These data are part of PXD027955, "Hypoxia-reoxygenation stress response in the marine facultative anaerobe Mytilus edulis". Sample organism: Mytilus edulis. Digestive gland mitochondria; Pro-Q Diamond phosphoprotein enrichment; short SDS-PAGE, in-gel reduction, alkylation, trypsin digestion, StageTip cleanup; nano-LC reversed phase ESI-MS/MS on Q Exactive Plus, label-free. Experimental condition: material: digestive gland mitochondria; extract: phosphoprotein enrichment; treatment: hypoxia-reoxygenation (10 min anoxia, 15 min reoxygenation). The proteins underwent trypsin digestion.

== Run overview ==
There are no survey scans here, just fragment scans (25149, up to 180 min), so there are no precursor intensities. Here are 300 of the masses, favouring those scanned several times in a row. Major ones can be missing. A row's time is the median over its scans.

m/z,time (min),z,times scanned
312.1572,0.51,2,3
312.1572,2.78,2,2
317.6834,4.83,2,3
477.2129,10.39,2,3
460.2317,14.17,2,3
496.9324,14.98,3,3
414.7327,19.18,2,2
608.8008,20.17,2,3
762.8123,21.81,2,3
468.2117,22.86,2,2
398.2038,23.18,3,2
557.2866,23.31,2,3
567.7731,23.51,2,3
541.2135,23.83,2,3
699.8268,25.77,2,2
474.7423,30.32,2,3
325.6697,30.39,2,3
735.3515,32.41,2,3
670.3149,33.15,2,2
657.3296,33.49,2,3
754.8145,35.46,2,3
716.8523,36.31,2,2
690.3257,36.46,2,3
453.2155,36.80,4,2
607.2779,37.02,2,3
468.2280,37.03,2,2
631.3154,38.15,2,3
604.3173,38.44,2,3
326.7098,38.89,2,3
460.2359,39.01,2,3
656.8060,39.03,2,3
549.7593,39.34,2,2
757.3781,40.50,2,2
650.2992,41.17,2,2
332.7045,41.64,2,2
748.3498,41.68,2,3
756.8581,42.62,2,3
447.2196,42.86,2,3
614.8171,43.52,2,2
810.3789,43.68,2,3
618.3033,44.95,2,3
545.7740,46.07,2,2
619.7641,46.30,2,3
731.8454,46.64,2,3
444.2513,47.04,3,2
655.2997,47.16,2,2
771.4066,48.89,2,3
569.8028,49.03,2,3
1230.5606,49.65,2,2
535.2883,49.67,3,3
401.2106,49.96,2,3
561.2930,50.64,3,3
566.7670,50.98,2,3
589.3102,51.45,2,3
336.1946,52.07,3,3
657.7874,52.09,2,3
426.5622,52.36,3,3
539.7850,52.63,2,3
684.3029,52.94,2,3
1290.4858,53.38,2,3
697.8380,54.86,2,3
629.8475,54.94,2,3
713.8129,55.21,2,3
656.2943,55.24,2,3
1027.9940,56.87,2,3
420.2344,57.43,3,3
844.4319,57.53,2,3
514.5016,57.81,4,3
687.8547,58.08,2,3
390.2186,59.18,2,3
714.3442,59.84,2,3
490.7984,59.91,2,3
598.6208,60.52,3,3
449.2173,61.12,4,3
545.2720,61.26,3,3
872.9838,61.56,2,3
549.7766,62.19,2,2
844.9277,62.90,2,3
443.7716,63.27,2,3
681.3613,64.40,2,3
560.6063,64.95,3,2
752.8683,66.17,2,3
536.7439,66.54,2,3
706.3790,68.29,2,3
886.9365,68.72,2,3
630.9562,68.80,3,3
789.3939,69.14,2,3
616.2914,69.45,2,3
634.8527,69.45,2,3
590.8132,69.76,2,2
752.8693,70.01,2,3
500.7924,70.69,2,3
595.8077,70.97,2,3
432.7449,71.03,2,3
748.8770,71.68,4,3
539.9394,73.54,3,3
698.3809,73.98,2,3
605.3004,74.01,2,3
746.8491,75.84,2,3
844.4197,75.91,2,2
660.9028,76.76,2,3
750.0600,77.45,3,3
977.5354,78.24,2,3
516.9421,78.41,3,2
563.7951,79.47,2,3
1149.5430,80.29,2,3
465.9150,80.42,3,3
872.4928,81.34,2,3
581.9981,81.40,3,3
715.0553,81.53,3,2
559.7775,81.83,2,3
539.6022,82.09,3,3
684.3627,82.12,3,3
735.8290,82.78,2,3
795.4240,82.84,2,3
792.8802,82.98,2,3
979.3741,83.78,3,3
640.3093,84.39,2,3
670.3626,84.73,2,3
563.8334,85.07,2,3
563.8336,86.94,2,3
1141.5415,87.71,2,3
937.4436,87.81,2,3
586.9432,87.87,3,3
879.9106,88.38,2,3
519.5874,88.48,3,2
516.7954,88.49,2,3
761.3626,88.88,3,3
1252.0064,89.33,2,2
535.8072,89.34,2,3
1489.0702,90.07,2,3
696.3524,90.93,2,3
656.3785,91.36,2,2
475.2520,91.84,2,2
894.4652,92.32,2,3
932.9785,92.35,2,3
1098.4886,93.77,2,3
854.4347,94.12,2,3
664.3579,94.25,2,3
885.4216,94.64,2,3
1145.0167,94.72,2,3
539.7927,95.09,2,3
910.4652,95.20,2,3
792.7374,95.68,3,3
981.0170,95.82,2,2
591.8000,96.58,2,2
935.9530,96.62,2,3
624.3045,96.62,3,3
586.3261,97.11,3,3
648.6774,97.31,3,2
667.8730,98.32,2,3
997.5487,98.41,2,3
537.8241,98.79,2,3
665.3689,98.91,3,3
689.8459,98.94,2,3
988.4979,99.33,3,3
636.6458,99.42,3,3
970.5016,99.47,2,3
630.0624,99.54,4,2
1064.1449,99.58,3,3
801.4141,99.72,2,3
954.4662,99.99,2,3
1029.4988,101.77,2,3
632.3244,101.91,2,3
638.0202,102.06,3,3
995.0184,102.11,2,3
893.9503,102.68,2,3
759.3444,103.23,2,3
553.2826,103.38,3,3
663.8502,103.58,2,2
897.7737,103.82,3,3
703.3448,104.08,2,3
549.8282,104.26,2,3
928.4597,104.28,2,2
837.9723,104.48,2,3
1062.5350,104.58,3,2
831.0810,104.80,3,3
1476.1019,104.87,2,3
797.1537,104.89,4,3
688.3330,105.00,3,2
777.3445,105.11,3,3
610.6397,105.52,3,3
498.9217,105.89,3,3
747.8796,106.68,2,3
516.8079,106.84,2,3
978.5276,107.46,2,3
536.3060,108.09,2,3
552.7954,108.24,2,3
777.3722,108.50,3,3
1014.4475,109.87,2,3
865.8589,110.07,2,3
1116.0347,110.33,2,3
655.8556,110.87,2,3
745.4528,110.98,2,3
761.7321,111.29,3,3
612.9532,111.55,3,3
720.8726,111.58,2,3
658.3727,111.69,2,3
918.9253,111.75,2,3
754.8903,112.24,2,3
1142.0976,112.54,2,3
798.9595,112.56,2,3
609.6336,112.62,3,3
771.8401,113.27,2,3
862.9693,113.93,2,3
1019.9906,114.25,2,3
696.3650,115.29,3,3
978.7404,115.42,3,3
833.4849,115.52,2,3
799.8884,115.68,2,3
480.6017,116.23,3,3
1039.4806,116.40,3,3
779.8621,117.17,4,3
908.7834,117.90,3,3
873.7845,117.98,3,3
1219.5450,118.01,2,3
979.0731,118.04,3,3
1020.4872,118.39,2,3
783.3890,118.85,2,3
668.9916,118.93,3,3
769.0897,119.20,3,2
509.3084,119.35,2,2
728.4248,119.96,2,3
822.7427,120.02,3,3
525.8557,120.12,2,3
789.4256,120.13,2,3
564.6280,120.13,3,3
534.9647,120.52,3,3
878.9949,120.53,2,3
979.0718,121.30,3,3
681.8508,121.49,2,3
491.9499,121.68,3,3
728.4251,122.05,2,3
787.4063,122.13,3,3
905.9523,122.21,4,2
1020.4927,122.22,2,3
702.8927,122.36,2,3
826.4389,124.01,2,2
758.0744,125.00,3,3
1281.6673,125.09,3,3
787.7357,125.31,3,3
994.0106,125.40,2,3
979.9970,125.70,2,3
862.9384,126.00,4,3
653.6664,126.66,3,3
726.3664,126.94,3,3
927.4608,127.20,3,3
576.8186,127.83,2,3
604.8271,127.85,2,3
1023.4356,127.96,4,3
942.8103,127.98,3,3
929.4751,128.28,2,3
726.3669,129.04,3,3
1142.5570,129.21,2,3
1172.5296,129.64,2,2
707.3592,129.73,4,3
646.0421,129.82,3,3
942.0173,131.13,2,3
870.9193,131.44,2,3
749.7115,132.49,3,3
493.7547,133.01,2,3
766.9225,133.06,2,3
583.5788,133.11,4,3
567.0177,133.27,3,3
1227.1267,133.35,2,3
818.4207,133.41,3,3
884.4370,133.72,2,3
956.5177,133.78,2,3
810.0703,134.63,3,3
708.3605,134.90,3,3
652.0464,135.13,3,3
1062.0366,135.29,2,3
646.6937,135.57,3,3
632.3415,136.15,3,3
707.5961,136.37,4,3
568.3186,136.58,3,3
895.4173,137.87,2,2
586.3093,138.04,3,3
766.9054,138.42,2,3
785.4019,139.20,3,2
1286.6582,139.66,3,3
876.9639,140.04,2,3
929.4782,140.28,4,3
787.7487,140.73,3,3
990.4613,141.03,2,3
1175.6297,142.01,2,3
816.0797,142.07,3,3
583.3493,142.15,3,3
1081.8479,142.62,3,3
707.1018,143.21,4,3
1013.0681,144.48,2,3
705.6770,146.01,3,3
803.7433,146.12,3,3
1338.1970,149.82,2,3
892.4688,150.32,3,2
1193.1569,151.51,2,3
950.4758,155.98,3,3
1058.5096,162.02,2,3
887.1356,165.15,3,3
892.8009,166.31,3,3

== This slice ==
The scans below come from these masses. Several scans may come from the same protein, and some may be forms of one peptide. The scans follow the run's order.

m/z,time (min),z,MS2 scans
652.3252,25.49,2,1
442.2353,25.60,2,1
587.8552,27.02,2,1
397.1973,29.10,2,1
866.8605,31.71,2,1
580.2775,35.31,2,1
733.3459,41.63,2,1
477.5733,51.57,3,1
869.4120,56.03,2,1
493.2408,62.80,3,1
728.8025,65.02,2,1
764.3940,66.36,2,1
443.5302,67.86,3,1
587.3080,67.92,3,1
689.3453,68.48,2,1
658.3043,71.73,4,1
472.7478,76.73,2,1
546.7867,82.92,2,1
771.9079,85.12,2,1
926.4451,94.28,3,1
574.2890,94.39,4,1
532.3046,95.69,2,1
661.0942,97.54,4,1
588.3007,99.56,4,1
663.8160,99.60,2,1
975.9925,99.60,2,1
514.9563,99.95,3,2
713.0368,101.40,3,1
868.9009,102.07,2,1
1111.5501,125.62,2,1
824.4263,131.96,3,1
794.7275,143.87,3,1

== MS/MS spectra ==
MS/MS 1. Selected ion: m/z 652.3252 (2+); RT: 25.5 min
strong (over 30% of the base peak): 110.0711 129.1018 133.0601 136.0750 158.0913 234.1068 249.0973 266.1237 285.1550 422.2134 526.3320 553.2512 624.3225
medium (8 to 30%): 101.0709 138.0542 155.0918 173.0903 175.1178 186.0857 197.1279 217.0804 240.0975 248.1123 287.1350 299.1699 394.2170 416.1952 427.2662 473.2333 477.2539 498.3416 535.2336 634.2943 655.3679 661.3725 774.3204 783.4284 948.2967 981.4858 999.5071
Call: KGQLVEQESATN
Confidence in the match: 99%
Protein: PrlC (MEDL_37954, A0A8S3SVN8)
Interpreted peaks: y(1) = 133.06, y(2) = 234.11, b(5) = 526.33, b(9)-H2O = 981.49, imm(Q) = 101.07, y(2)-NH3 = 217.08, b(7) = 783.43, y(3)-H2O = 287.14, b(6) = 655.37, b(9) = 999.51, b(4) = 427.27, int(GQL) = 299.17

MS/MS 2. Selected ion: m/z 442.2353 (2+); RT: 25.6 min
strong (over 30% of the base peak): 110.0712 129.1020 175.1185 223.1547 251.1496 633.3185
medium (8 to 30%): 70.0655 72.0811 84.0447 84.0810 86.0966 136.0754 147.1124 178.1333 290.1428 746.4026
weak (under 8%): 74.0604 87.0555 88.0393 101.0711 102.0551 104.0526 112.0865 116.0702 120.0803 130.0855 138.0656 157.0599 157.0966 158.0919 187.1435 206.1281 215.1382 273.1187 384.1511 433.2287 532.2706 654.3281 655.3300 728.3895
Call: HLTLEDR
Confidence in the match: 99%
Protein: Uncharacterized protein (MEDL_12615, A0A8S3QT20)
Interpreted peaks: imm(H) = 110.07, a(2) = 223.15, y(5) = 633.32, b(2) = 251.15, y(1) = 175.12, imm(L/I) = 86.10, y(6) = 746.40, y(2) = 290.14, imm(E-H2O) = 84.04, imm(E) = 102.06, y(1)-NH3 = 158.09, y(4) = 532.27, int(LT-CO) = 187.14, y(2)-NH3 = 273.12, imm(R-NH3) = 112.09, imm(T) = 74.06, int(LT) = 215.14, y(6)-H2O = 728.39, precursor-H2O(2+) = 433.23, imm(D) = 88.04

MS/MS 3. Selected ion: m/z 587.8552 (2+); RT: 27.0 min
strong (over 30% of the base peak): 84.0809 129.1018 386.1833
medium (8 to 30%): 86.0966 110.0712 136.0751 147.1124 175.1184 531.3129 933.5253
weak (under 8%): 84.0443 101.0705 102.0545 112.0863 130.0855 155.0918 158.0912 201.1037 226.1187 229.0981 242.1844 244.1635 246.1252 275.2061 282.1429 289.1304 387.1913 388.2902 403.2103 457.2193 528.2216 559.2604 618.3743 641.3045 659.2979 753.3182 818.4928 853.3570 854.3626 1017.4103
Call: IKDSLTELKK
Confidence in the match: 99%
Protein: FAD synthase (MEDL_30090, A0A8S3SHF8)
Interpreted peaks: y(1)-H2O = 129.10, imm(K-NH3) = 84.08, y(8) = 933.53, imm(L/I) = 86.10, y(1) = 147.11, y(9)(2+) = 531.31, imm(E-H2O) = 84.04, b(2) = 242.18, y(7) = 818.49, y(2) = 275.21, y(1)-NH3 = 130.09, imm(E) = 102.05, y(5) = 618.37, y(3) = 388.29

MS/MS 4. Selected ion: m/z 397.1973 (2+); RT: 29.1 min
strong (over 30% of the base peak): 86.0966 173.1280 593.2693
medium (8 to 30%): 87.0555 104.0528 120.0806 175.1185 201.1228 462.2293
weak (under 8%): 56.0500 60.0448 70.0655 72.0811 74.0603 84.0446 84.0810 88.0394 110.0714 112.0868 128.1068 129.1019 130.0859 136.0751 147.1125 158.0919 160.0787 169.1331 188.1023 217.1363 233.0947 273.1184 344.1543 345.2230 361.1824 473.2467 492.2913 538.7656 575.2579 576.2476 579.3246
Call: SLMTADR
Confidence in the match: 99%
Protein: TOM70 (MEDL_47691, A0A8S3TN41)
Interpreted peaks: a(2) = 173.13, y(5) = 593.27, imm(L/I) = 86.10, y(1) = 175.12, y(4) = 462.23, imm(M) = 104.05, b(2) = 201.12, y(3) = 361.18, y(5)-H2O = 575.26, y(2)-NH3 = 273.12, y(1)-NH3 = 158.09, a(1) = 60.04, imm(T) = 74.06, y(5)-NH3 = 576.25, imm(R-NH3) = 112.09, int(MT) = 233.09, y(3)-NH3 = 344.15, imm(D) = 88.04

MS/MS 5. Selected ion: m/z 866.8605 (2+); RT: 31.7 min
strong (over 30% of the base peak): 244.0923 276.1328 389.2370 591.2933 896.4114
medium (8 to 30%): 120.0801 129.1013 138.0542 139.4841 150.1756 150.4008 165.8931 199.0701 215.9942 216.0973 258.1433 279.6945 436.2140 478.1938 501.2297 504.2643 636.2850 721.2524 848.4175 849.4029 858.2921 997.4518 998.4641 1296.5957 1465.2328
Call: NEQSEM(ox)TPYAESSSR via the M+1 peak
Confidence in the match: 90%
Protein: Uncharacterized protein (MEDL_50514, A0A8S3U353)
Interpreted peaks: y(8) = 896.41, b(2) = 244.09, y(9) 13C = 998.46, y(6) = 636.29, y(9) = 997.45, y(4) = 436.21, a(2) = 216.10

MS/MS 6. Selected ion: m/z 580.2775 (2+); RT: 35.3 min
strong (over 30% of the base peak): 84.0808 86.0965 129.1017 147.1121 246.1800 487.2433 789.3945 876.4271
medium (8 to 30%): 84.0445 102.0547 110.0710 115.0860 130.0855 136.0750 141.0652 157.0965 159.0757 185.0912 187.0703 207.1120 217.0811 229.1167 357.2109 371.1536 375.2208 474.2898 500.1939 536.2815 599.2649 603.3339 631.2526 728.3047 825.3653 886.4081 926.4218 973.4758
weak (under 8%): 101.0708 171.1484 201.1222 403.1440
Call: ADPSGEEVEVK
Confidence in the match: 99%
Protein: cAMP-dependent protein kinase type II regulatory subunit (MEDL_45752, A0A8S3THE1)
Interpreted peaks: y(8) = 876.43, y(9)(2+) = 487.24, y(1)-H2O = 129.10, y(7) = 789.39, y(1) = 147.11, imm(K-NH3) = 84.08, y(2) = 246.18, int(PS-CO) = 157.10, y(9) = 973.48, int(PS) = 185.09, b(2) = 187.07, y(1)-NH3 = 130.09, a(2) = 159.08, imm(E) = 102.05, imm(E-H2O) = 84.04, int(PSGEEV) = 599.26, int(PSGEE) = 500.19, b(4) = 371.15, y(5) = 603.33, y(3)-H2O = 357.21, y(4) = 474.29, y(3) = 375.22, int(EV) = 229.12, int(EV-CO) = 201.12, int(SGEE) = 403.14

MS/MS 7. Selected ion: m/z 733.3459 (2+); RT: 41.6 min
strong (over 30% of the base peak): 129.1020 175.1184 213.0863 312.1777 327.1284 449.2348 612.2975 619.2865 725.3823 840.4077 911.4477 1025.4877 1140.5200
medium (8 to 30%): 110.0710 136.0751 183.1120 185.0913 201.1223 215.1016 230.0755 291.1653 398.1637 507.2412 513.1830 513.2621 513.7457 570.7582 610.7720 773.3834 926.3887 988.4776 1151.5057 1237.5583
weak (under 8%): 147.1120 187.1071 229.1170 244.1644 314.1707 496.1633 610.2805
Call: LDPDNADIYHHR
Confidence in the match: 99%
Protein: TOM70 (MEDL_47691, A0A8S3TN41)
Interpreted peaks: y(10)(2+) = 619.29, y(5) = 725.38, y(4) = 612.30, y(6) = 840.41, y(1) = 175.12, y(3) = 449.23, y(8) = 1025.49, y(2) = 312.18, y(9) = 1140.52, y(7) = 911.45, int(DP) = 213.09, int(PDN) = 327.13, y(10) = 1237.56, y(10)-NH3(2+) = 610.77, int(DP-CO) = 185.09, imm(H) = 110.07, imm(Y) = 136.08, y(9)(2+) = 570.76, int(PDNA) = 398.16, a(2) = 201.12, int(DN) = 230.08, b(2) = 229.12, y(10)-H2O(2+) = 610.28

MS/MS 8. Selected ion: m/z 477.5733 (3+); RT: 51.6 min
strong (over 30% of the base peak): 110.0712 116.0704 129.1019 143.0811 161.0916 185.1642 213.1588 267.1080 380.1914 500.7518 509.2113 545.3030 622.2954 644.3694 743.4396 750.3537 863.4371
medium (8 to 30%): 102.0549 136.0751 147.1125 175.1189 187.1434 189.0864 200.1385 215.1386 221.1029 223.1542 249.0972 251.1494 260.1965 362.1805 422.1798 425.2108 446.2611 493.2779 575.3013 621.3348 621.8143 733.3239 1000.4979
Call: STLEHLQISSC(cam)R
Confidence in the match: 99%
Protein: ATPeF0S (MEDL_53671, A0A8S3UGF6)
Interpreted peaks: y(6) = 750.35, y(4) = 509.21, y(7) = 863.44, imm(H) = 110.07, y(5) = 622.30, int(LEH) = 380.19, a(2) = 161.09, y(8)(2+) = 500.75, int(EH) = 267.11, y(3) = 422.18, int(HL) = 251.15, b(2) = 189.09, y(1) = 175.12, int(HL-CO) = 223.15, int(EH-H2O) = 249.10, y(6)-NH3 = 733.32, y(8) = 1000.50, int(TL-CO) = 187.14, int(LEH-H2O) = 362.18, y(10)(2+) = 621.81, int(TL) = 215.14, int(LEHL) = 493.28, imm(E) = 102.05

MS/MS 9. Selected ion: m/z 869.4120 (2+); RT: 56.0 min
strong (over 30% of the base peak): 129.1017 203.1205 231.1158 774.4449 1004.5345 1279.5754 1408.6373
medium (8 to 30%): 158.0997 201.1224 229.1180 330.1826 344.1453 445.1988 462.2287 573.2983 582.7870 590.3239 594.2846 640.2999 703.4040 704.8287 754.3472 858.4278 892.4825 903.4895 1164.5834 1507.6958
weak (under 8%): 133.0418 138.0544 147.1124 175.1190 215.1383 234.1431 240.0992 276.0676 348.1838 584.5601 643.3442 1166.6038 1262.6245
Call: MVVEDC(cam)TEALKNNSK
Confidence in the match: 99%
Protein: TOM70 (MEDL_47691, A0A8S3TN41)
Interpreted peaks: a(2) = 203.12, b(2) = 231.12, y(11) = 1279.58, y(12) = 1408.64, y(7) = 774.44, y(9) = 1004.53, y(1)-H2O = 129.10, y(8) = 903.49, y(5) = 590.32, b(3) = 330.18, y(6) = 703.40, y(4) = 462.23, y(13) = 1507.70, y(10) = 1164.58, y(13)(2+) = 754.35, y(4)-NH3 = 445.20, int(VE-CO) = 201.12, y(11)(2+) = 640.30, y(10)(2+) = 582.79, int(VE) = 229.12, int(VED) = 344.15, y(5)-NH3 = 573.30, y(12)(2+) = 704.83, y(1) = 147.11, y(3) = 348.18, y(2) = 234.14, imm(C(cam)) = 133.04

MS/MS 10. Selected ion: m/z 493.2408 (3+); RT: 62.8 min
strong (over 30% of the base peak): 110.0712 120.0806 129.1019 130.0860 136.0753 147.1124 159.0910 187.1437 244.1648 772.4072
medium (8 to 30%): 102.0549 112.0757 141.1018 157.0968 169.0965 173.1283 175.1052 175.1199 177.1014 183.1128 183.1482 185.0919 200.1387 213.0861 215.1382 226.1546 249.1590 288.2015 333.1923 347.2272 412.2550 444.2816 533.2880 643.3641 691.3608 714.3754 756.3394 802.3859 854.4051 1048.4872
Call: TTNIGHSFSEAWK
Confidence in the match: 90%
Protein: MFSD5 (MEDL_19475, A0A8S3RF03)
Interpreted peaks: y(1)-H2O = 129.10, imm(F) = 120.08, y(1)-NH3 = 130.09, imm(H) = 110.07, y(1) = 147.11, imm(W) = 159.09, y(7) = 854.41, a(2) = 175.11, imm(E) = 102.05, b(2)-H2O = 185.09, y(9) = 1048.49, y(2) = 333.19

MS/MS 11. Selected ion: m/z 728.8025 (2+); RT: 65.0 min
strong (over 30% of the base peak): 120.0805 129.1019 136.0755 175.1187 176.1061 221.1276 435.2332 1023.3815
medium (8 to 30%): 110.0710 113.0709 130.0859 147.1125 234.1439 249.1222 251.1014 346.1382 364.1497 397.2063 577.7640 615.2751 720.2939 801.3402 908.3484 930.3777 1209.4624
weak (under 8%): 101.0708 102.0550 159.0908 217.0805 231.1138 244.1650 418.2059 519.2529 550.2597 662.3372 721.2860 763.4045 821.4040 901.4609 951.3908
Call: FTDYEGESMYSK
Confidence in the match: 99%
Protein: Probable arginine--tRNA ligase, mitochondrial (MEDL_28248, A0A8S3S861)
Interpreted peaks: imm(F) = 120.08, a(2) = 221.13, imm(Y) = 136.08, y(1)-H2O = 129.10, y(7) = 801.34, y(1) = 147.11, b(2) = 249.12, y(3) = 397.21, y(1)-NH3 = 130.09, y(8) = 930.38, int(YS) = 251.10, y(2) = 234.14, b(3) = 364.15, y(5) = 615.28, b(3)-H2O = 346.14, b(2)-H2O = 231.11, imm(E) = 102.06, int(TD) = 217.08

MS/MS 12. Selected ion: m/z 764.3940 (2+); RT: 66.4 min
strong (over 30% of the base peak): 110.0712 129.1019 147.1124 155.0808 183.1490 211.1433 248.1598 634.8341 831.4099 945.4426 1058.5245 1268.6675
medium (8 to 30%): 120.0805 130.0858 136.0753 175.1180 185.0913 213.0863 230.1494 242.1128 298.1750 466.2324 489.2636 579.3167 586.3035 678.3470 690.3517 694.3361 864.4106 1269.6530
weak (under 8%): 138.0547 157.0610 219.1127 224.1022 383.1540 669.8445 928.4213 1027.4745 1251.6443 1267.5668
Call: ATSPLLNHDLSMTK
Confidence in the match: 99%
Protein: CUB domain-containing protein (MEDL_17712, A0A8S3R355)
Interpreted peaks: y(1)-H2O = 129.10, y(1) = 147.11, y(8) = 945.44, y(11)(2+) = 634.83, b(2)-H2O = 155.08, y(11) = 1268.67, y(9) = 1058.52, int(PL-CO) = 183.15, y(7) = 831.41, y(2) = 248.16, imm(H) = 110.07, int(PL) = 211.14, y(1)-NH3 = 130.09, b(3)-H2O = 242.11, int(SP) = 185.09, y(12)(2+) = 678.35, int(SPL) = 298.18, y(6) = 694.34, y(5) = 579.32, int(PLLNHD) = 690.35, y(4) = 466.23, y(2)-H2O = 230.15, y(10)(2+) = 586.30, y(8)-NH3 = 928.42, y(12)-NH3(2+) = 669.84, y(11)-NH3 = 1251.64

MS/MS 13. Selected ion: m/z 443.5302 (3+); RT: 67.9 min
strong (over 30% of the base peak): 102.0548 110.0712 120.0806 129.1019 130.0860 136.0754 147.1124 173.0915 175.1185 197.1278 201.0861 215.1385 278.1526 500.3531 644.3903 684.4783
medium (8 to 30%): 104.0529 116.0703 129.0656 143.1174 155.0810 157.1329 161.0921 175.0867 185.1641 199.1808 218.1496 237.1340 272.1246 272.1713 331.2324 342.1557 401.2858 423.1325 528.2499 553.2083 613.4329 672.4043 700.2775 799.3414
Call: TSGFHVFC(cam)DMK
Confidence in the match: 99%
Protein: Fibrinogen C-terminal domain-containing protein (MEDL_59367, A0A8S3UTU1)
Interpreted peaks: imm(F) = 120.08, imm(H) = 110.07, y(1)-H2O = 129.10, y(1) = 147.11, y(1)-NH3 = 130.09, y(2) = 278.15, a(2) = 161.09, y(5) = 700.28, y(6) = 799.34, imm(M) = 104.05, y(4) = 553.21, int(GFH) = 342.16, int(FC(cam)D) = 423.13

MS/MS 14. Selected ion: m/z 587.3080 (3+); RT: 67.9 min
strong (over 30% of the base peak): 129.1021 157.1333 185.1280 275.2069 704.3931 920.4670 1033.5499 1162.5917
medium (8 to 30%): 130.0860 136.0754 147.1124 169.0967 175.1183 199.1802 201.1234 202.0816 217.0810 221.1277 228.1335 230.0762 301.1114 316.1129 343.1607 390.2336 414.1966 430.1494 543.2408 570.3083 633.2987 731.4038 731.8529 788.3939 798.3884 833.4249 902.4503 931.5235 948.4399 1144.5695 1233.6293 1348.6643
Call: IALNDAEISESNIDKK
Confidence in the match: 99%
Protein: CAMKK2 (MEDL_55042, A0A8S3UAV2)
Interpreted peaks: y(8) = 920.47, y(9) = 1033.55, y(1)-H2O = 129.10, a(2) = 157.13, b(2) = 185.13, y(6) = 704.39, y(10) = 1162.59, y(2) = 275.21, int(NDA) = 301.11, y(1) = 147.11, int(LND) = 343.16, int(ND) = 230.08, y(12) = 1348.66, y(3) = 390.23, int(LN) = 228.13, y(1)-NH3 = 130.09, int(ALND) = 414.20, int(SE) = 217.08, y(8)-H2O = 902.45, y(11) = 1233.63, int(DAE) = 316.11, int(SN) = 202.08, y(14)(2+) = 788.39, y(13)(2+) = 731.85, int(IS) = 201.12

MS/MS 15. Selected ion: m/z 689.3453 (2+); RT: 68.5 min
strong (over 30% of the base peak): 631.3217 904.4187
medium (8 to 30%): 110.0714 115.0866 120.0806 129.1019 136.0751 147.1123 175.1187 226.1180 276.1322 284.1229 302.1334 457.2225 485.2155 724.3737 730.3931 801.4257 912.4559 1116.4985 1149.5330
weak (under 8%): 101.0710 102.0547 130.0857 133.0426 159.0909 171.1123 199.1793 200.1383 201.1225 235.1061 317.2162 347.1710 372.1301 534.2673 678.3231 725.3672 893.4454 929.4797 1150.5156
Call: VSDFQAVPGC(cam)GLK
Confidence in the match: 99%
Protein: P-type Cu(+) transporter (MEDL_5641, A0A8S3Q6R1)
Interpreted peaks: y(6) = 631.32, imm(F) = 120.08, y(1)-H2O = 129.10, y(8) = 801.43, y(7) = 730.39, b(3) = 302.13, int(PGC(cam)GL) = 485.22, y(1) = 147.11, b(3)-H2O = 284.12, int(FQ) = 276.13, y(9)-NH3 = 912.46, imm(Q) = 101.07, int(PGC(cam)G) = 372.13, y(5) = 534.27, y(1)-NH3 = 130.09, y(9) = 929.48, imm(C(cam)) = 133.04, int(AV) = 171.11, y(3) = 317.22, int(FQA) = 347.17

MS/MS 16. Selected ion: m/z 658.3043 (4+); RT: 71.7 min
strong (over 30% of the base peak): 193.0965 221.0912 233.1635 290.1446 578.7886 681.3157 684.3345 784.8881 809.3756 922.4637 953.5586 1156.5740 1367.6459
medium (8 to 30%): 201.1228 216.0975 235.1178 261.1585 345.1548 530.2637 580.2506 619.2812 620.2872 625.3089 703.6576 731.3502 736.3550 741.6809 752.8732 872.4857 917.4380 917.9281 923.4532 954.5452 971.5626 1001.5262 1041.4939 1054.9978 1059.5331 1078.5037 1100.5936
Call: GYTSLGSMNNTHPNPHLQYIDDR
Confidence in the match: 99%
Protein: FAD synthase (MEDL_30090, A0A8S3SHF8)
Interpreted peaks: y(2) = 290.14, a(2) = 193.10, y(11) = 1367.65, y(9)(2+) = 578.79, y(7) = 922.46, y(9) = 1156.57, y(6) = 809.38, y(11)(2+) = 684.33, y(5) = 681.32, b(2) = 221.09, int(SL) = 201.12, int(NT) = 216.10, y(8)-H2O = 1041.49, y(18)(3+) = 703.66, int(HP) = 235.12, y(8)(2+) = 530.26, y(8) = 1059.53, y(18)(2+) = 1055.00, y(15)(2+) = 917.44, y(12)(2+) = 752.87

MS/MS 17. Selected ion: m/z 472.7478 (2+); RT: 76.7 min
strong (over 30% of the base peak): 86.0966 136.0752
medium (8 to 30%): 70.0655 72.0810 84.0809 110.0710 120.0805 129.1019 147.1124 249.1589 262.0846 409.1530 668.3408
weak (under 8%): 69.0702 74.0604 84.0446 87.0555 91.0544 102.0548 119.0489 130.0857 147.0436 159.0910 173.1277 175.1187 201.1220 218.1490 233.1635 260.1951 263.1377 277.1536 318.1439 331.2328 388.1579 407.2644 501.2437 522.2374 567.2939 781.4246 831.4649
Call: YLTC(cam)FLK
Confidence in the match: 99%
Protein: CYP4B1 (MEDL_1267, A0A8S3PP86)
Interpreted peaks: imm(Y) = 136.08, imm(L/I) = 86.10, a(2) = 249.16, imm(F) = 120.08, y(5) = 668.34, y(1) = 147.11, y(1)-H2O = 129.10, int(TC(cam)) = 262.08, imm(K-NH3) = 84.08, int(TC(cam)F) = 409.15, y(3) = 407.26, y(1)-NH3 = 130.09, y(6) = 781.42, y(2) = 260.20, y(4) = 567.29, imm(T) = 74.06, int(LTC(cam)F) = 522.24, b(2) = 277.15

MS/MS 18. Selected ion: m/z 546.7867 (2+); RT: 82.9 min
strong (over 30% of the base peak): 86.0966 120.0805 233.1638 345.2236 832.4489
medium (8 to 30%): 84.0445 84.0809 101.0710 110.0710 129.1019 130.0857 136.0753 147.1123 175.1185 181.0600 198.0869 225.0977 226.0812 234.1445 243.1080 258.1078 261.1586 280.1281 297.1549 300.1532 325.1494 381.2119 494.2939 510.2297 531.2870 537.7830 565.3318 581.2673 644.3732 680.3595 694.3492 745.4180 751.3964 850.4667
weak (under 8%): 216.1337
Call: QNVADALFSK
Confidence in the match: 99%
Protein: cAMP-dependent protein kinase type II regulatory subunit (MEDL_45752, A0A8S3THE1)
Interpreted peaks: imm(F) = 120.08, imm(L/I) = 86.10, y(8)-H2O = 832.45, y(3) = 381.21, y(7) = 751.40, y(2) = 234.14, y(1)-H2O = 129.10, imm(Q-NH3) = 84.04, y(6) = 680.36, y(1) = 147.11, imm(K-NH3) = 84.08, b(2)-H2O = 225.10, y(5) = 565.33, b(2)-NH3 = 226.08, b(6)-H2O = 581.27, b(7)-H2O = 694.35, b(3)-NH3 = 325.15, b(2) = 243.11, int(ADA) = 258.11, y(1)-NH3 = 130.09, b(5)-H2O = 510.23, a(1) = 101.07, y(4) = 494.29, int(DAL) = 300.15, precursor-H2O(2+) = 537.78, y(8) = 850.47, y(2)-H2O = 216.13
Probably co-isolated: FLSTIADGIR, charge 2, m/z 546.81; its peaks: y(1) = 175.12, b(2) = 261.16, y(3) = 345.22, y(5) = 531.29, y(6) = 644.37, y(7) = 745.42

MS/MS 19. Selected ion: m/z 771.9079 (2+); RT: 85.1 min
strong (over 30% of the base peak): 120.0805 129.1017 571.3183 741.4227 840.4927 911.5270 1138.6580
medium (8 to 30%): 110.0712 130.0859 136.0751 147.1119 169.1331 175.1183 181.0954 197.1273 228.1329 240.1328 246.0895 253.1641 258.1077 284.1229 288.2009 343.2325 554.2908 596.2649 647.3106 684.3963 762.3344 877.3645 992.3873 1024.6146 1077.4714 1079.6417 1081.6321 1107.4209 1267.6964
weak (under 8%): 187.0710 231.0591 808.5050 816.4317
Call: SSTEGGLAVGIPGEIR
Confidence in the match: 99%
Protein: GGT1_5 (MEDL_36657, A0A8S3T371)
Interpreted peaks: y(7) = 741.42, y(5) = 571.32, y(9) = 911.53, y(8) = 840.49, y(12) = 1138.66, y(2) = 288.20, y(1) = 175.12, y(11) = 1081.63, y(10) = 1024.61, y(5)-NH3 = 554.29, y(6) = 684.40, int(PGE) = 284.12, b(3)-H2O = 258.11, int(GGL) = 228.13, y(13) = 1267.70, int(EG) = 187.07

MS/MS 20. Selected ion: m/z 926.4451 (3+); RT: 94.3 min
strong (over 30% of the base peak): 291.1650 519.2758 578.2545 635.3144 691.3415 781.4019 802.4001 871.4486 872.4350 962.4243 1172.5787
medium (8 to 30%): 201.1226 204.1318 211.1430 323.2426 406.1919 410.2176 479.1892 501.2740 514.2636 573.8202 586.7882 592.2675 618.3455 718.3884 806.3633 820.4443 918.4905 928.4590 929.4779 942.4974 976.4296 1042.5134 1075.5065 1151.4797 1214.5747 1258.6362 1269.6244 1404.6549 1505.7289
Call: KVLPDEHVIDQGDDGDNFYVIDSGK via the M+2 peak
Confidence in the match: 98%
Protein: cAMP-dependent protein kinase type II regulatory subunit (MEDL_45752, A0A8S3THE1)
Interpreted peaks: y(5) = 519.28, y(3) = 291.17, b(7)-NH3 = 802.40, int(PDEHV) = 578.25, y(7) = 781.40, int(PDEHVI) = 691.34, y(5)-H2O = 501.27, y(4) = 406.19, y(6) = 618.35, b(8) = 918.49, y(15)-H2O(2+) = 806.36, b(7)(2+) = 410.22, y(11) = 1214.57, int(PDEH) = 479.19, y(8) = 928.46, b(10)(2+) = 573.82, b(3)-H2O = 323.24, b(2)-NH3 = 211.14, y(9) = 1042.51, y(2) = 204.13

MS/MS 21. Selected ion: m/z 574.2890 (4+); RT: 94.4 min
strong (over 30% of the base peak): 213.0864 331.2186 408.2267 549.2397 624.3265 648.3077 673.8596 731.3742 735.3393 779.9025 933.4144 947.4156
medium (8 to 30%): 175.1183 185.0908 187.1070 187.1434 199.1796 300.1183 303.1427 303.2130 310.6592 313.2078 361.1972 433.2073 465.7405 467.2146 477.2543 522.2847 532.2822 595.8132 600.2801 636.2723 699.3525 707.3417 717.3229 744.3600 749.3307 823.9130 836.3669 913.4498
Call: YRNDVSPDVGFLDVVGNDRR via the M+1 peak
Confidence in the match: 99%
Protein: Golgi resident protein GCP60 (MEDL_14066, A0A8S3QX20)
Interpreted peaks: b(4) = 549.24, y(11)(2+) = 624.33, y(12)(2+) = 673.86, b(6) = 735.34, y(13)(2+) = 731.37, b(5) = 648.31, int(PD) = 213.09, y(7)(2+) = 408.23, b(8) = 947.42, y(14)(2+) = 779.90, y(2) = 331.22, y(1) = 175.12, y(9)(2+) = 522.28, b(6)-H2O = 717.32, y(5)-NH3 = 600.28, y(6)-NH3 = 699.35, a(6) = 707.34, y(10)(2+) = 595.81, y(8)(2+) = 465.74, int(SP) = 185.09, b(2)-NH3 = 303.14, int(SPD) = 300.12, y(8)-NH3 = 913.45, int(VS) = 187.11, int(GFLD) = 433.21, y(2)-H2O = 313.21

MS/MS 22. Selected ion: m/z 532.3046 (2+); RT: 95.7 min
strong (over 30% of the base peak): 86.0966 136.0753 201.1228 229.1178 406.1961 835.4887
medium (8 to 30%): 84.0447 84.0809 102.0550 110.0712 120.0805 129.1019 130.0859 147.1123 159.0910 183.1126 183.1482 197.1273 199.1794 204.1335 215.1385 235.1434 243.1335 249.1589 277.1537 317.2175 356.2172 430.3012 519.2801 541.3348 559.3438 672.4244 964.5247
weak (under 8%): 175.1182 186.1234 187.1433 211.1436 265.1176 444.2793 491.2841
Call: VEYIELLGK
Confidence in the match: 99%
Protein: MRPP3 (MEDL_52981, A0A8S3UHM4)
Interpreted peaks: imm(L/I) = 86.10, a(2) = 201.12, imm(Y) = 136.08, b(2) = 229.12, y(7) = 835.49, int(EYI) = 406.20, y(1)-H2O = 129.10, int(YI-CO) = 249.16, y(5) = 559.34, y(2) = 204.13, y(3) = 317.22, imm(K-NH3) = 84.08, imm(E) = 102.06, int(IE) = 243.13, y(6) = 672.42, int(IE-CO) = 215.14, int(YIEL) = 519.28, int(YI) = 277.15, y(1) = 147.11, int(IEL) = 356.22, y(4) = 430.30, imm(E-H2O) = 84.04, y(1)-NH3 = 130.09, y(8) = 964.52, y(5)-H2O = 541.33, y(2)-H2O = 186.12

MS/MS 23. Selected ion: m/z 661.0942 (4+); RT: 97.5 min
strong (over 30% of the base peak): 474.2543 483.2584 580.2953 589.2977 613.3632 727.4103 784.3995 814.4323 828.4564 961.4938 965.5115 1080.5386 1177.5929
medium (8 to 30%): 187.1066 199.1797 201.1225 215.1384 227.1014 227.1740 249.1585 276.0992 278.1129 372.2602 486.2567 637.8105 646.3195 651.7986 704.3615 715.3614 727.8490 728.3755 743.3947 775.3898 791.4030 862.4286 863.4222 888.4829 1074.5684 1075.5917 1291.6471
Call: VSLADKEAFIIYNPDHTNPEVLR
Confidence in the match: 99%
Protein: P-type Cu(+) transporter (MEDL_5641, A0A8S3Q6R1)
Interpreted peaks: y(10) = 1177.59, y(8) = 965.51, y(7) = 828.46, b(9) = 961.49, y(5) = 613.36, y(10)(2+) = 589.30, y(6) = 727.41, y(13)(2+) = 784.40, y(10)-H2O(2+) = 580.30, b(8) = 814.43, y(8)-H2O(2+) = 474.25, y(8)(2+) = 483.26, y(9) = 1080.54, b(10) = 1074.57, y(12)(2+) = 727.85, y(11)(2+) = 646.32, y(11) = 1291.65, b(2) = 187.11, int(II-CO) = 199.18, int(YN) = 278.11, y(13)-H2O(2+) = 775.39, int(II) = 227.17, y(11)-NH3(2+) = 637.81, int(PE) = 227.10, int(SL) = 201.12, b(7) = 743.39, b(5) = 486.26

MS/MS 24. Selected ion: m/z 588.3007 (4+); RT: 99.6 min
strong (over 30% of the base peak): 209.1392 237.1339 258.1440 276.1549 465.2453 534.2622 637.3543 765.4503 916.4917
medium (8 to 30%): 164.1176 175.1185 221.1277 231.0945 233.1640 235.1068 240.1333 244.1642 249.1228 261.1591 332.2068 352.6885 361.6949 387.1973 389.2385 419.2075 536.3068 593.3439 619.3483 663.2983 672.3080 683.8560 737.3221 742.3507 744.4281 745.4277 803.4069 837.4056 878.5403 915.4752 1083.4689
Call: no reliable match

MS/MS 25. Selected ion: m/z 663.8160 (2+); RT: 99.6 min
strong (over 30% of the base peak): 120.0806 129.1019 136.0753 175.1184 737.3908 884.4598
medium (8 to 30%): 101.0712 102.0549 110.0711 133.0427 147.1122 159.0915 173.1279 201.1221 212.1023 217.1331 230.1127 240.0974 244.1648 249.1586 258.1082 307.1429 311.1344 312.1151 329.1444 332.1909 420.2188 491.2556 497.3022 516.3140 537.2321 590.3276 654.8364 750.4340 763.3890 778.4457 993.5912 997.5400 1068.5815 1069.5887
Call: SDFDVLITEC(cam)K
Confidence in the match: 90%
Protein: Brain tumor protein (MEDL_20359, A0A8S3RGT3)
Interpreted peaks: imm(F) = 120.08, y(1)-H2O = 129.10, y(1) = 147.11, imm(C(cam)) = 133.04, y(2) = 307.14, y(6) = 763.39, y(4) = 537.23, imm(E) = 102.05
Probably co-isolated: QEAIFFVAGTSR, charge 2, m/z 663.35; its peaks: y(1) = 175.12, b(2) = 258.11, b(3) = 329.14, y(4) = 420.22, y(5) = 491.26, y(6) = 590.33, y(7) = 737.39, y(8) = 884.46, y(9) = 997.54, y(10) = 1068.58

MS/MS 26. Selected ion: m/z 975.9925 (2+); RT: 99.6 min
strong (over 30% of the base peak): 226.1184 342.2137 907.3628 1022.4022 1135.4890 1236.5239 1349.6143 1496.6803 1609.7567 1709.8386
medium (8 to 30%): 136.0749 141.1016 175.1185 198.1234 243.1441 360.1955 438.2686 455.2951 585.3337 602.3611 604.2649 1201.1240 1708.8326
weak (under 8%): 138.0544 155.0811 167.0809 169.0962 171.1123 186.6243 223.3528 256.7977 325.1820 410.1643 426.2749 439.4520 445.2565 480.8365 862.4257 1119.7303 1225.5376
Call: unknown

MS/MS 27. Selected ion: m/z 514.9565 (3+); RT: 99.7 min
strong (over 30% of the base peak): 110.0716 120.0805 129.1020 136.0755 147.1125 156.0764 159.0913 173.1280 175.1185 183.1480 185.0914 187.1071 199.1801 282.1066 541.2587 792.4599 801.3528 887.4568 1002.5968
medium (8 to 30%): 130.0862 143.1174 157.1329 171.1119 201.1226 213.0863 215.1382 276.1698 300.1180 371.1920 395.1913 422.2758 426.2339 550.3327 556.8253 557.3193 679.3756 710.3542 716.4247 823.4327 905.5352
Call: DPSIQPILEQFKK
Confidence in the match: 99%
Protein: PrlC (MEDL_37954, A0A8S3SVN8)
Interpreted peaks: imm(F) = 120.08, y(1)-H2O = 129.10, y(6) = 792.46, a(2) = 185.09, y(8) = 1002.60, int(SI-CO) = 173.13, b(5) = 541.26, b(3)-H2O = 282.11, y(1) = 147.11, int(SI) = 201.12, y(1)-NH3 = 130.09, int(PSIQ) = 426.23, b(4)-H2O = 395.19, y(5) = 679.38, int(FK) = 276.17, b(3) = 300.12, b(2) = 213.09, y(9)-NH3(2+) = 557.32, int(LEQ) = 371.19, y(4) = 550.33, y(7) = 905.54, y(3) = 422.28, y(9)-H2O(2+) = 556.83

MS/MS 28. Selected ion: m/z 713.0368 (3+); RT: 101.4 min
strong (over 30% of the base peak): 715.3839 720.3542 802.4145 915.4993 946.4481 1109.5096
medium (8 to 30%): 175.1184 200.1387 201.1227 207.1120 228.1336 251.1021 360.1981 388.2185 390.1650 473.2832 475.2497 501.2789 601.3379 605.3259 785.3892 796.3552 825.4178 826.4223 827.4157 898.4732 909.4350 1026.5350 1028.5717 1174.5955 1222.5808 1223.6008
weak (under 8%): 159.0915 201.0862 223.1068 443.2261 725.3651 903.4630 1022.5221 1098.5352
Call: AEIKYDPEYILSNQIANR
Confidence in the match: 99%
Protein: P-type Cu(+) transporter (MEDL_5641, A0A8S3Q6R1)
Interpreted peaks: y(7) = 802.41, y(8) = 915.50, b(8) = 946.45, b(9) = 1109.51, b(6) = 720.35, y(6) = 715.38, y(3) = 360.20, y(1) = 175.12, y(9) = 1028.57, y(7)-NH3 = 785.39, y(4) = 473.28, y(5) = 601.34, b(5) = 605.33, y(8)-NH3 = 898.47, int(LS) = 201.12, int(PEY) = 390.17, b(2) = 201.09, y(15)-H2O(2+) = 903.46, int(LSNQ) = 443.23

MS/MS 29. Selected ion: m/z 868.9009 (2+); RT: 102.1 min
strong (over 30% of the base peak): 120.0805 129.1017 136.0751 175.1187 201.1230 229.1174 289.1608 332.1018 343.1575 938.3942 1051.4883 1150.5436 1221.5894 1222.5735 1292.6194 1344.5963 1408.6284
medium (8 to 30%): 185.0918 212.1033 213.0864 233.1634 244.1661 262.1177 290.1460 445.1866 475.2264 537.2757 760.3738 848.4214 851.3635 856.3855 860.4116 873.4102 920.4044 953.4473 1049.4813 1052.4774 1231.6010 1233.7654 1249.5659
Call: C(cam)GNIAAVLSFNDADNR
Confidence in the match: 99%
Protein: Serine/threonine-protein phosphatase (MEDL_33819, A0A8S3SQM5)
Interpreted peaks: y(12) = 1292.62, y(9) = 1051.49, imm(F) = 120.08, int(LS) = 201.12, b(3) = 332.10, y(11) = 1221.59, y(8) = 938.39, y(10) = 1150.54, y(1) = 175.12, y(2) = 289.16, y(4) = 475.23, y(14)(2+) = 760.37, int(FN) = 262.12, y(7) = 851.36, b(4) = 445.19

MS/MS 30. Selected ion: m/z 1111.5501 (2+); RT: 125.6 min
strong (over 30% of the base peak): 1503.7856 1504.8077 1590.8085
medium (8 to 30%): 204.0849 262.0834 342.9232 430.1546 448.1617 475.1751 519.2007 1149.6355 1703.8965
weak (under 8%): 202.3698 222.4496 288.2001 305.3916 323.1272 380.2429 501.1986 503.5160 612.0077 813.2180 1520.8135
Call: C(cam)TWAISPEQTSGNIIFEIR
Confidence in the match: 90%
Protein: CUB domain-containing protein (MEDL_17712, A0A8S3R355)
Interpreted peaks: y(13) = 1503.79, y(14) = 1590.81, b(4) = 519.20, b(3) = 448.16, b(3)-H2O = 430.15, y(15) = 1703.90, b(2) = 262.08, y(10) = 1149.64, y(2) = 288.20, b(4)-H2O = 501.20

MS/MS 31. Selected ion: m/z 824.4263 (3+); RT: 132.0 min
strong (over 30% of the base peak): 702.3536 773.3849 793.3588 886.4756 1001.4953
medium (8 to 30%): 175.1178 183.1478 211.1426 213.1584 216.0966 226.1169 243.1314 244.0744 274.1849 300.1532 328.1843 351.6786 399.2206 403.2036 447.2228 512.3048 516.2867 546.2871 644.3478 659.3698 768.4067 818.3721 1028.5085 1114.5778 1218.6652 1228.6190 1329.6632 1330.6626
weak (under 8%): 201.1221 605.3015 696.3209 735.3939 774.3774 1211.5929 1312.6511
Call: C(cam)TVSQIEPLLTNLDLEQINNR via the M+1 peak
Confidence in the match: 99%
Protein: P-type Cu(+) transporter (MEDL_5641, A0A8S3Q6R1)
Interpreted peaks: y(8) = 1001.50, y(6) = 773.38, y(7) = 886.48, y(5) = 644.35, y(10) = 1228.62, y(3) = 403.20, b(7) = 818.37, y(11) 13C = 1330.66, y(11) = 1329.66, int(PL) = 211.14, y(4) = 516.29, y(9) = 1114.58, int(PL-CO) = 183.15, int(SQ) = 216.10, y(1) = 175.12, b(2)-H2O = 244.07, int(IE) = 243.13, b(9) = 1028.51, int(TV) = 201.12, y(11)-NH3 = 1312.65, y(10)-NH3 = 1211.59

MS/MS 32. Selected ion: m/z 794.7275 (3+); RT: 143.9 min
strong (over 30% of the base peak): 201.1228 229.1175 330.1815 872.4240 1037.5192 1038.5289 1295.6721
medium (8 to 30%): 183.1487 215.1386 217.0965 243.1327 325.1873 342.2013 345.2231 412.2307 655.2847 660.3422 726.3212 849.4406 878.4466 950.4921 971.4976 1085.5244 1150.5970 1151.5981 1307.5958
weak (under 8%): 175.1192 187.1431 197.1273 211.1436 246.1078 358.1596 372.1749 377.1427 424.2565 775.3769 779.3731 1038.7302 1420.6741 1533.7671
Call: DILEEVEASTPINVPDFTGHAK
Confidence in the match: 90%
Protein: a variant or close relative of PIEZO1_2 (MEDL_21209, A0A8S3RFI7)
Interpreted peaks: y(8) = 872.42, a(2) = 201.12, y(12) = 1295.67, b(2) = 229.12, y(10) = 1085.52, int(PIN) = 325.19, int(LE) = 243.13, y(6) = 660.34, b(3) = 342.20, int(PI-CO) = 183.15, y(9) = 971.50, int(LE-CO) = 215.14, y(4) = 412.23, int(PDFTGH) = 655.28, int(EEV) = 358.16, y(7) = 775.38, int(PI) = 211.14, int(PINV) = 424.26, int(LEE) = 372.17, int(VP) = 197.13

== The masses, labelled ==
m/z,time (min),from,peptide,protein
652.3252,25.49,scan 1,KGQLVEQESATN,PrlC (A0A8S3SVN8)
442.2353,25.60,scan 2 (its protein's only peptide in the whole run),HLTLEDR,Uncharacterized protein (A0A8S3QT20) (rests on one peptide)
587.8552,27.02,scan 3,IKDSLTELKK,FAD synthase (A0A8S3SHF8)
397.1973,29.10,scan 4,SLMTADR,TOM70 (A0A8S3TN41)
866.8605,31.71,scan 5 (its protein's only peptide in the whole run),NEQSEM(ox)TPYAESSSR via the M+1 peak,Uncharacterized protein (A0A8S3U353) (rests on one peptide)
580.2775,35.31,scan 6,ADPSGEEVEVK,cAMP-dependent protein kinase type II regulatory subunit (A0A8S3THE1)
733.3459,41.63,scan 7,LDPDNADIYHHR,TOM70 (A0A8S3TN41)
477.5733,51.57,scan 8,STLEHLQISSC(cam)R,ATPeF0S (A0A8S3UGF6)
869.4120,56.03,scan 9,MVVEDC(cam)TEALKNNSK,TOM70 (A0A8S3TN41)
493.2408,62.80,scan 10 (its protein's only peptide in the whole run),TTNIGHSFSEAWK,MFSD5 (A0A8S3RF03) (rests on one peptide)
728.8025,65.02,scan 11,FTDYEGESMYSK,"Probable arginine--tRNA ligase, mitochondrial (A0A8S3S861)"
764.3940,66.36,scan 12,ATSPLLNHDLSMTK,CUB domain-containing protein (A0A8S3R355)
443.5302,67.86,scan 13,TSGFHVFC(cam)DMK,Fibrinogen C-terminal domain-containing protein (A0A8S3UTU1)
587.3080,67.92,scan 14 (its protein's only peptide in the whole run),IALNDAEISESNIDKK,CAMKK2 (A0A8S3UAV2) (rests on one peptide)
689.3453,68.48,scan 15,VSDFQAVPGC(cam)GLK,P-type Cu(+) transporter (A0A8S3Q6R1)
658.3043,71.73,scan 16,GYTSLGSMNNTHPNPHLQYIDDR,FAD synthase (A0A8S3SHF8)
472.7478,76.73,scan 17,YLTC(cam)FLK,CYP4B1 (A0A8S3PP86)
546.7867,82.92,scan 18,QNVADALFSK,cAMP-dependent protein kinase type II regulatory subunit (A0A8S3THE1)
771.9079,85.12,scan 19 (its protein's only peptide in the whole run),SSTEGGLAVGIPGEIR,GGT1_5 (A0A8S3T371) (rests on one peptide)
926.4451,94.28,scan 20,KVLPDEHVIDQGDDGDNFYVIDSGK via the M+2 peak,cAMP-dependent protein kinase type II regulatory subunit (A0A8S3THE1)
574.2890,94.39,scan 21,YRNDVSPDVGFLDVVGNDRR via the M+1 peak,Golgi resident protein GCP60 (A0A8S3QX20)
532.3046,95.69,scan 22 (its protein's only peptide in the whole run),VEYIELLGK,MRPP3 (A0A8S3UHM4) (rests on one peptide)
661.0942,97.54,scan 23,VSLADKEAFIIYNPDHTNPEVLR,P-type Cu(+) transporter (A0A8S3Q6R1)
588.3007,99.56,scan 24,unknown,-
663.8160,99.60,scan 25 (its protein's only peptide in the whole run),SDFDVLITEC(cam)K,Brain tumor protein (A0A8S3RGT3) (rests on one peptide)
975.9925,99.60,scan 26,unknown,-
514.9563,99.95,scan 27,DPSIQPILEQFKK,PrlC (A0A8S3SVN8)
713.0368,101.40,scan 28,AEIKYDPEYILSNQIANR,P-type Cu(+) transporter (A0A8S3Q6R1)
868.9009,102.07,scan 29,C(cam)GNIAAVLSFNDADNR,Serine/threonine-protein phosphatase (A0A8S3SQM5)
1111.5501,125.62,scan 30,C(cam)TWAISPEQTSGNIIFEIR,CUB domain-containing protein (A0A8S3R355)
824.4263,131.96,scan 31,C(cam)TVSQIEPLLTNLDLEQINNR via the M+1 peak,P-type Cu(+) transporter (A0A8S3Q6R1)
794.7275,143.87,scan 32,DILEEVEASTPINVPDFTGHAK,a variant or close relative of PIEZO1_2 (A0A8S3RFI7)

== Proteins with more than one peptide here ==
- Scans 1 and 27: 2 peptides of PrlC (MEDL_37954, A0A8S3SVN8). These scans cover residues 402-425 of its 425 residues.
- Scans 3 and 16: 2 peptides of FAD synthase (MEDL_30090, A0A8S3SHF8). These scans cover residues 82-91 and 158-180 of its 203 residues.
- Scans 4, 7 and 9: 3 peptides of TOM70 (MEDL_47691, A0A8S3TN41). These scans cover residues 92-106, 145-151 and 314-325 of its 445 residues.
- Scans 6, 18 and 20: 3 peptides of cAMP-dependent protein kinase type II regulatory subunit (MEDL_45752, A0A8S3THE1). These scans cover residues 139-163, 247-256 and 290-300 of its 372 residues.
- Scans 12 and 30: 2 peptides of CUB domain-containing protein (MEDL_17712, A0A8S3R355). These scans cover residues 623-641 and 900-913 of its 1043 residues.
- Scans 15, 23, 28 and 31: 4 peptides of P-type Cu(+) transporter (MEDL_5641, A0A8S3Q6R1). These scans cover residues 235-257, 533-550 and 1054-1087 of its 1473 residues.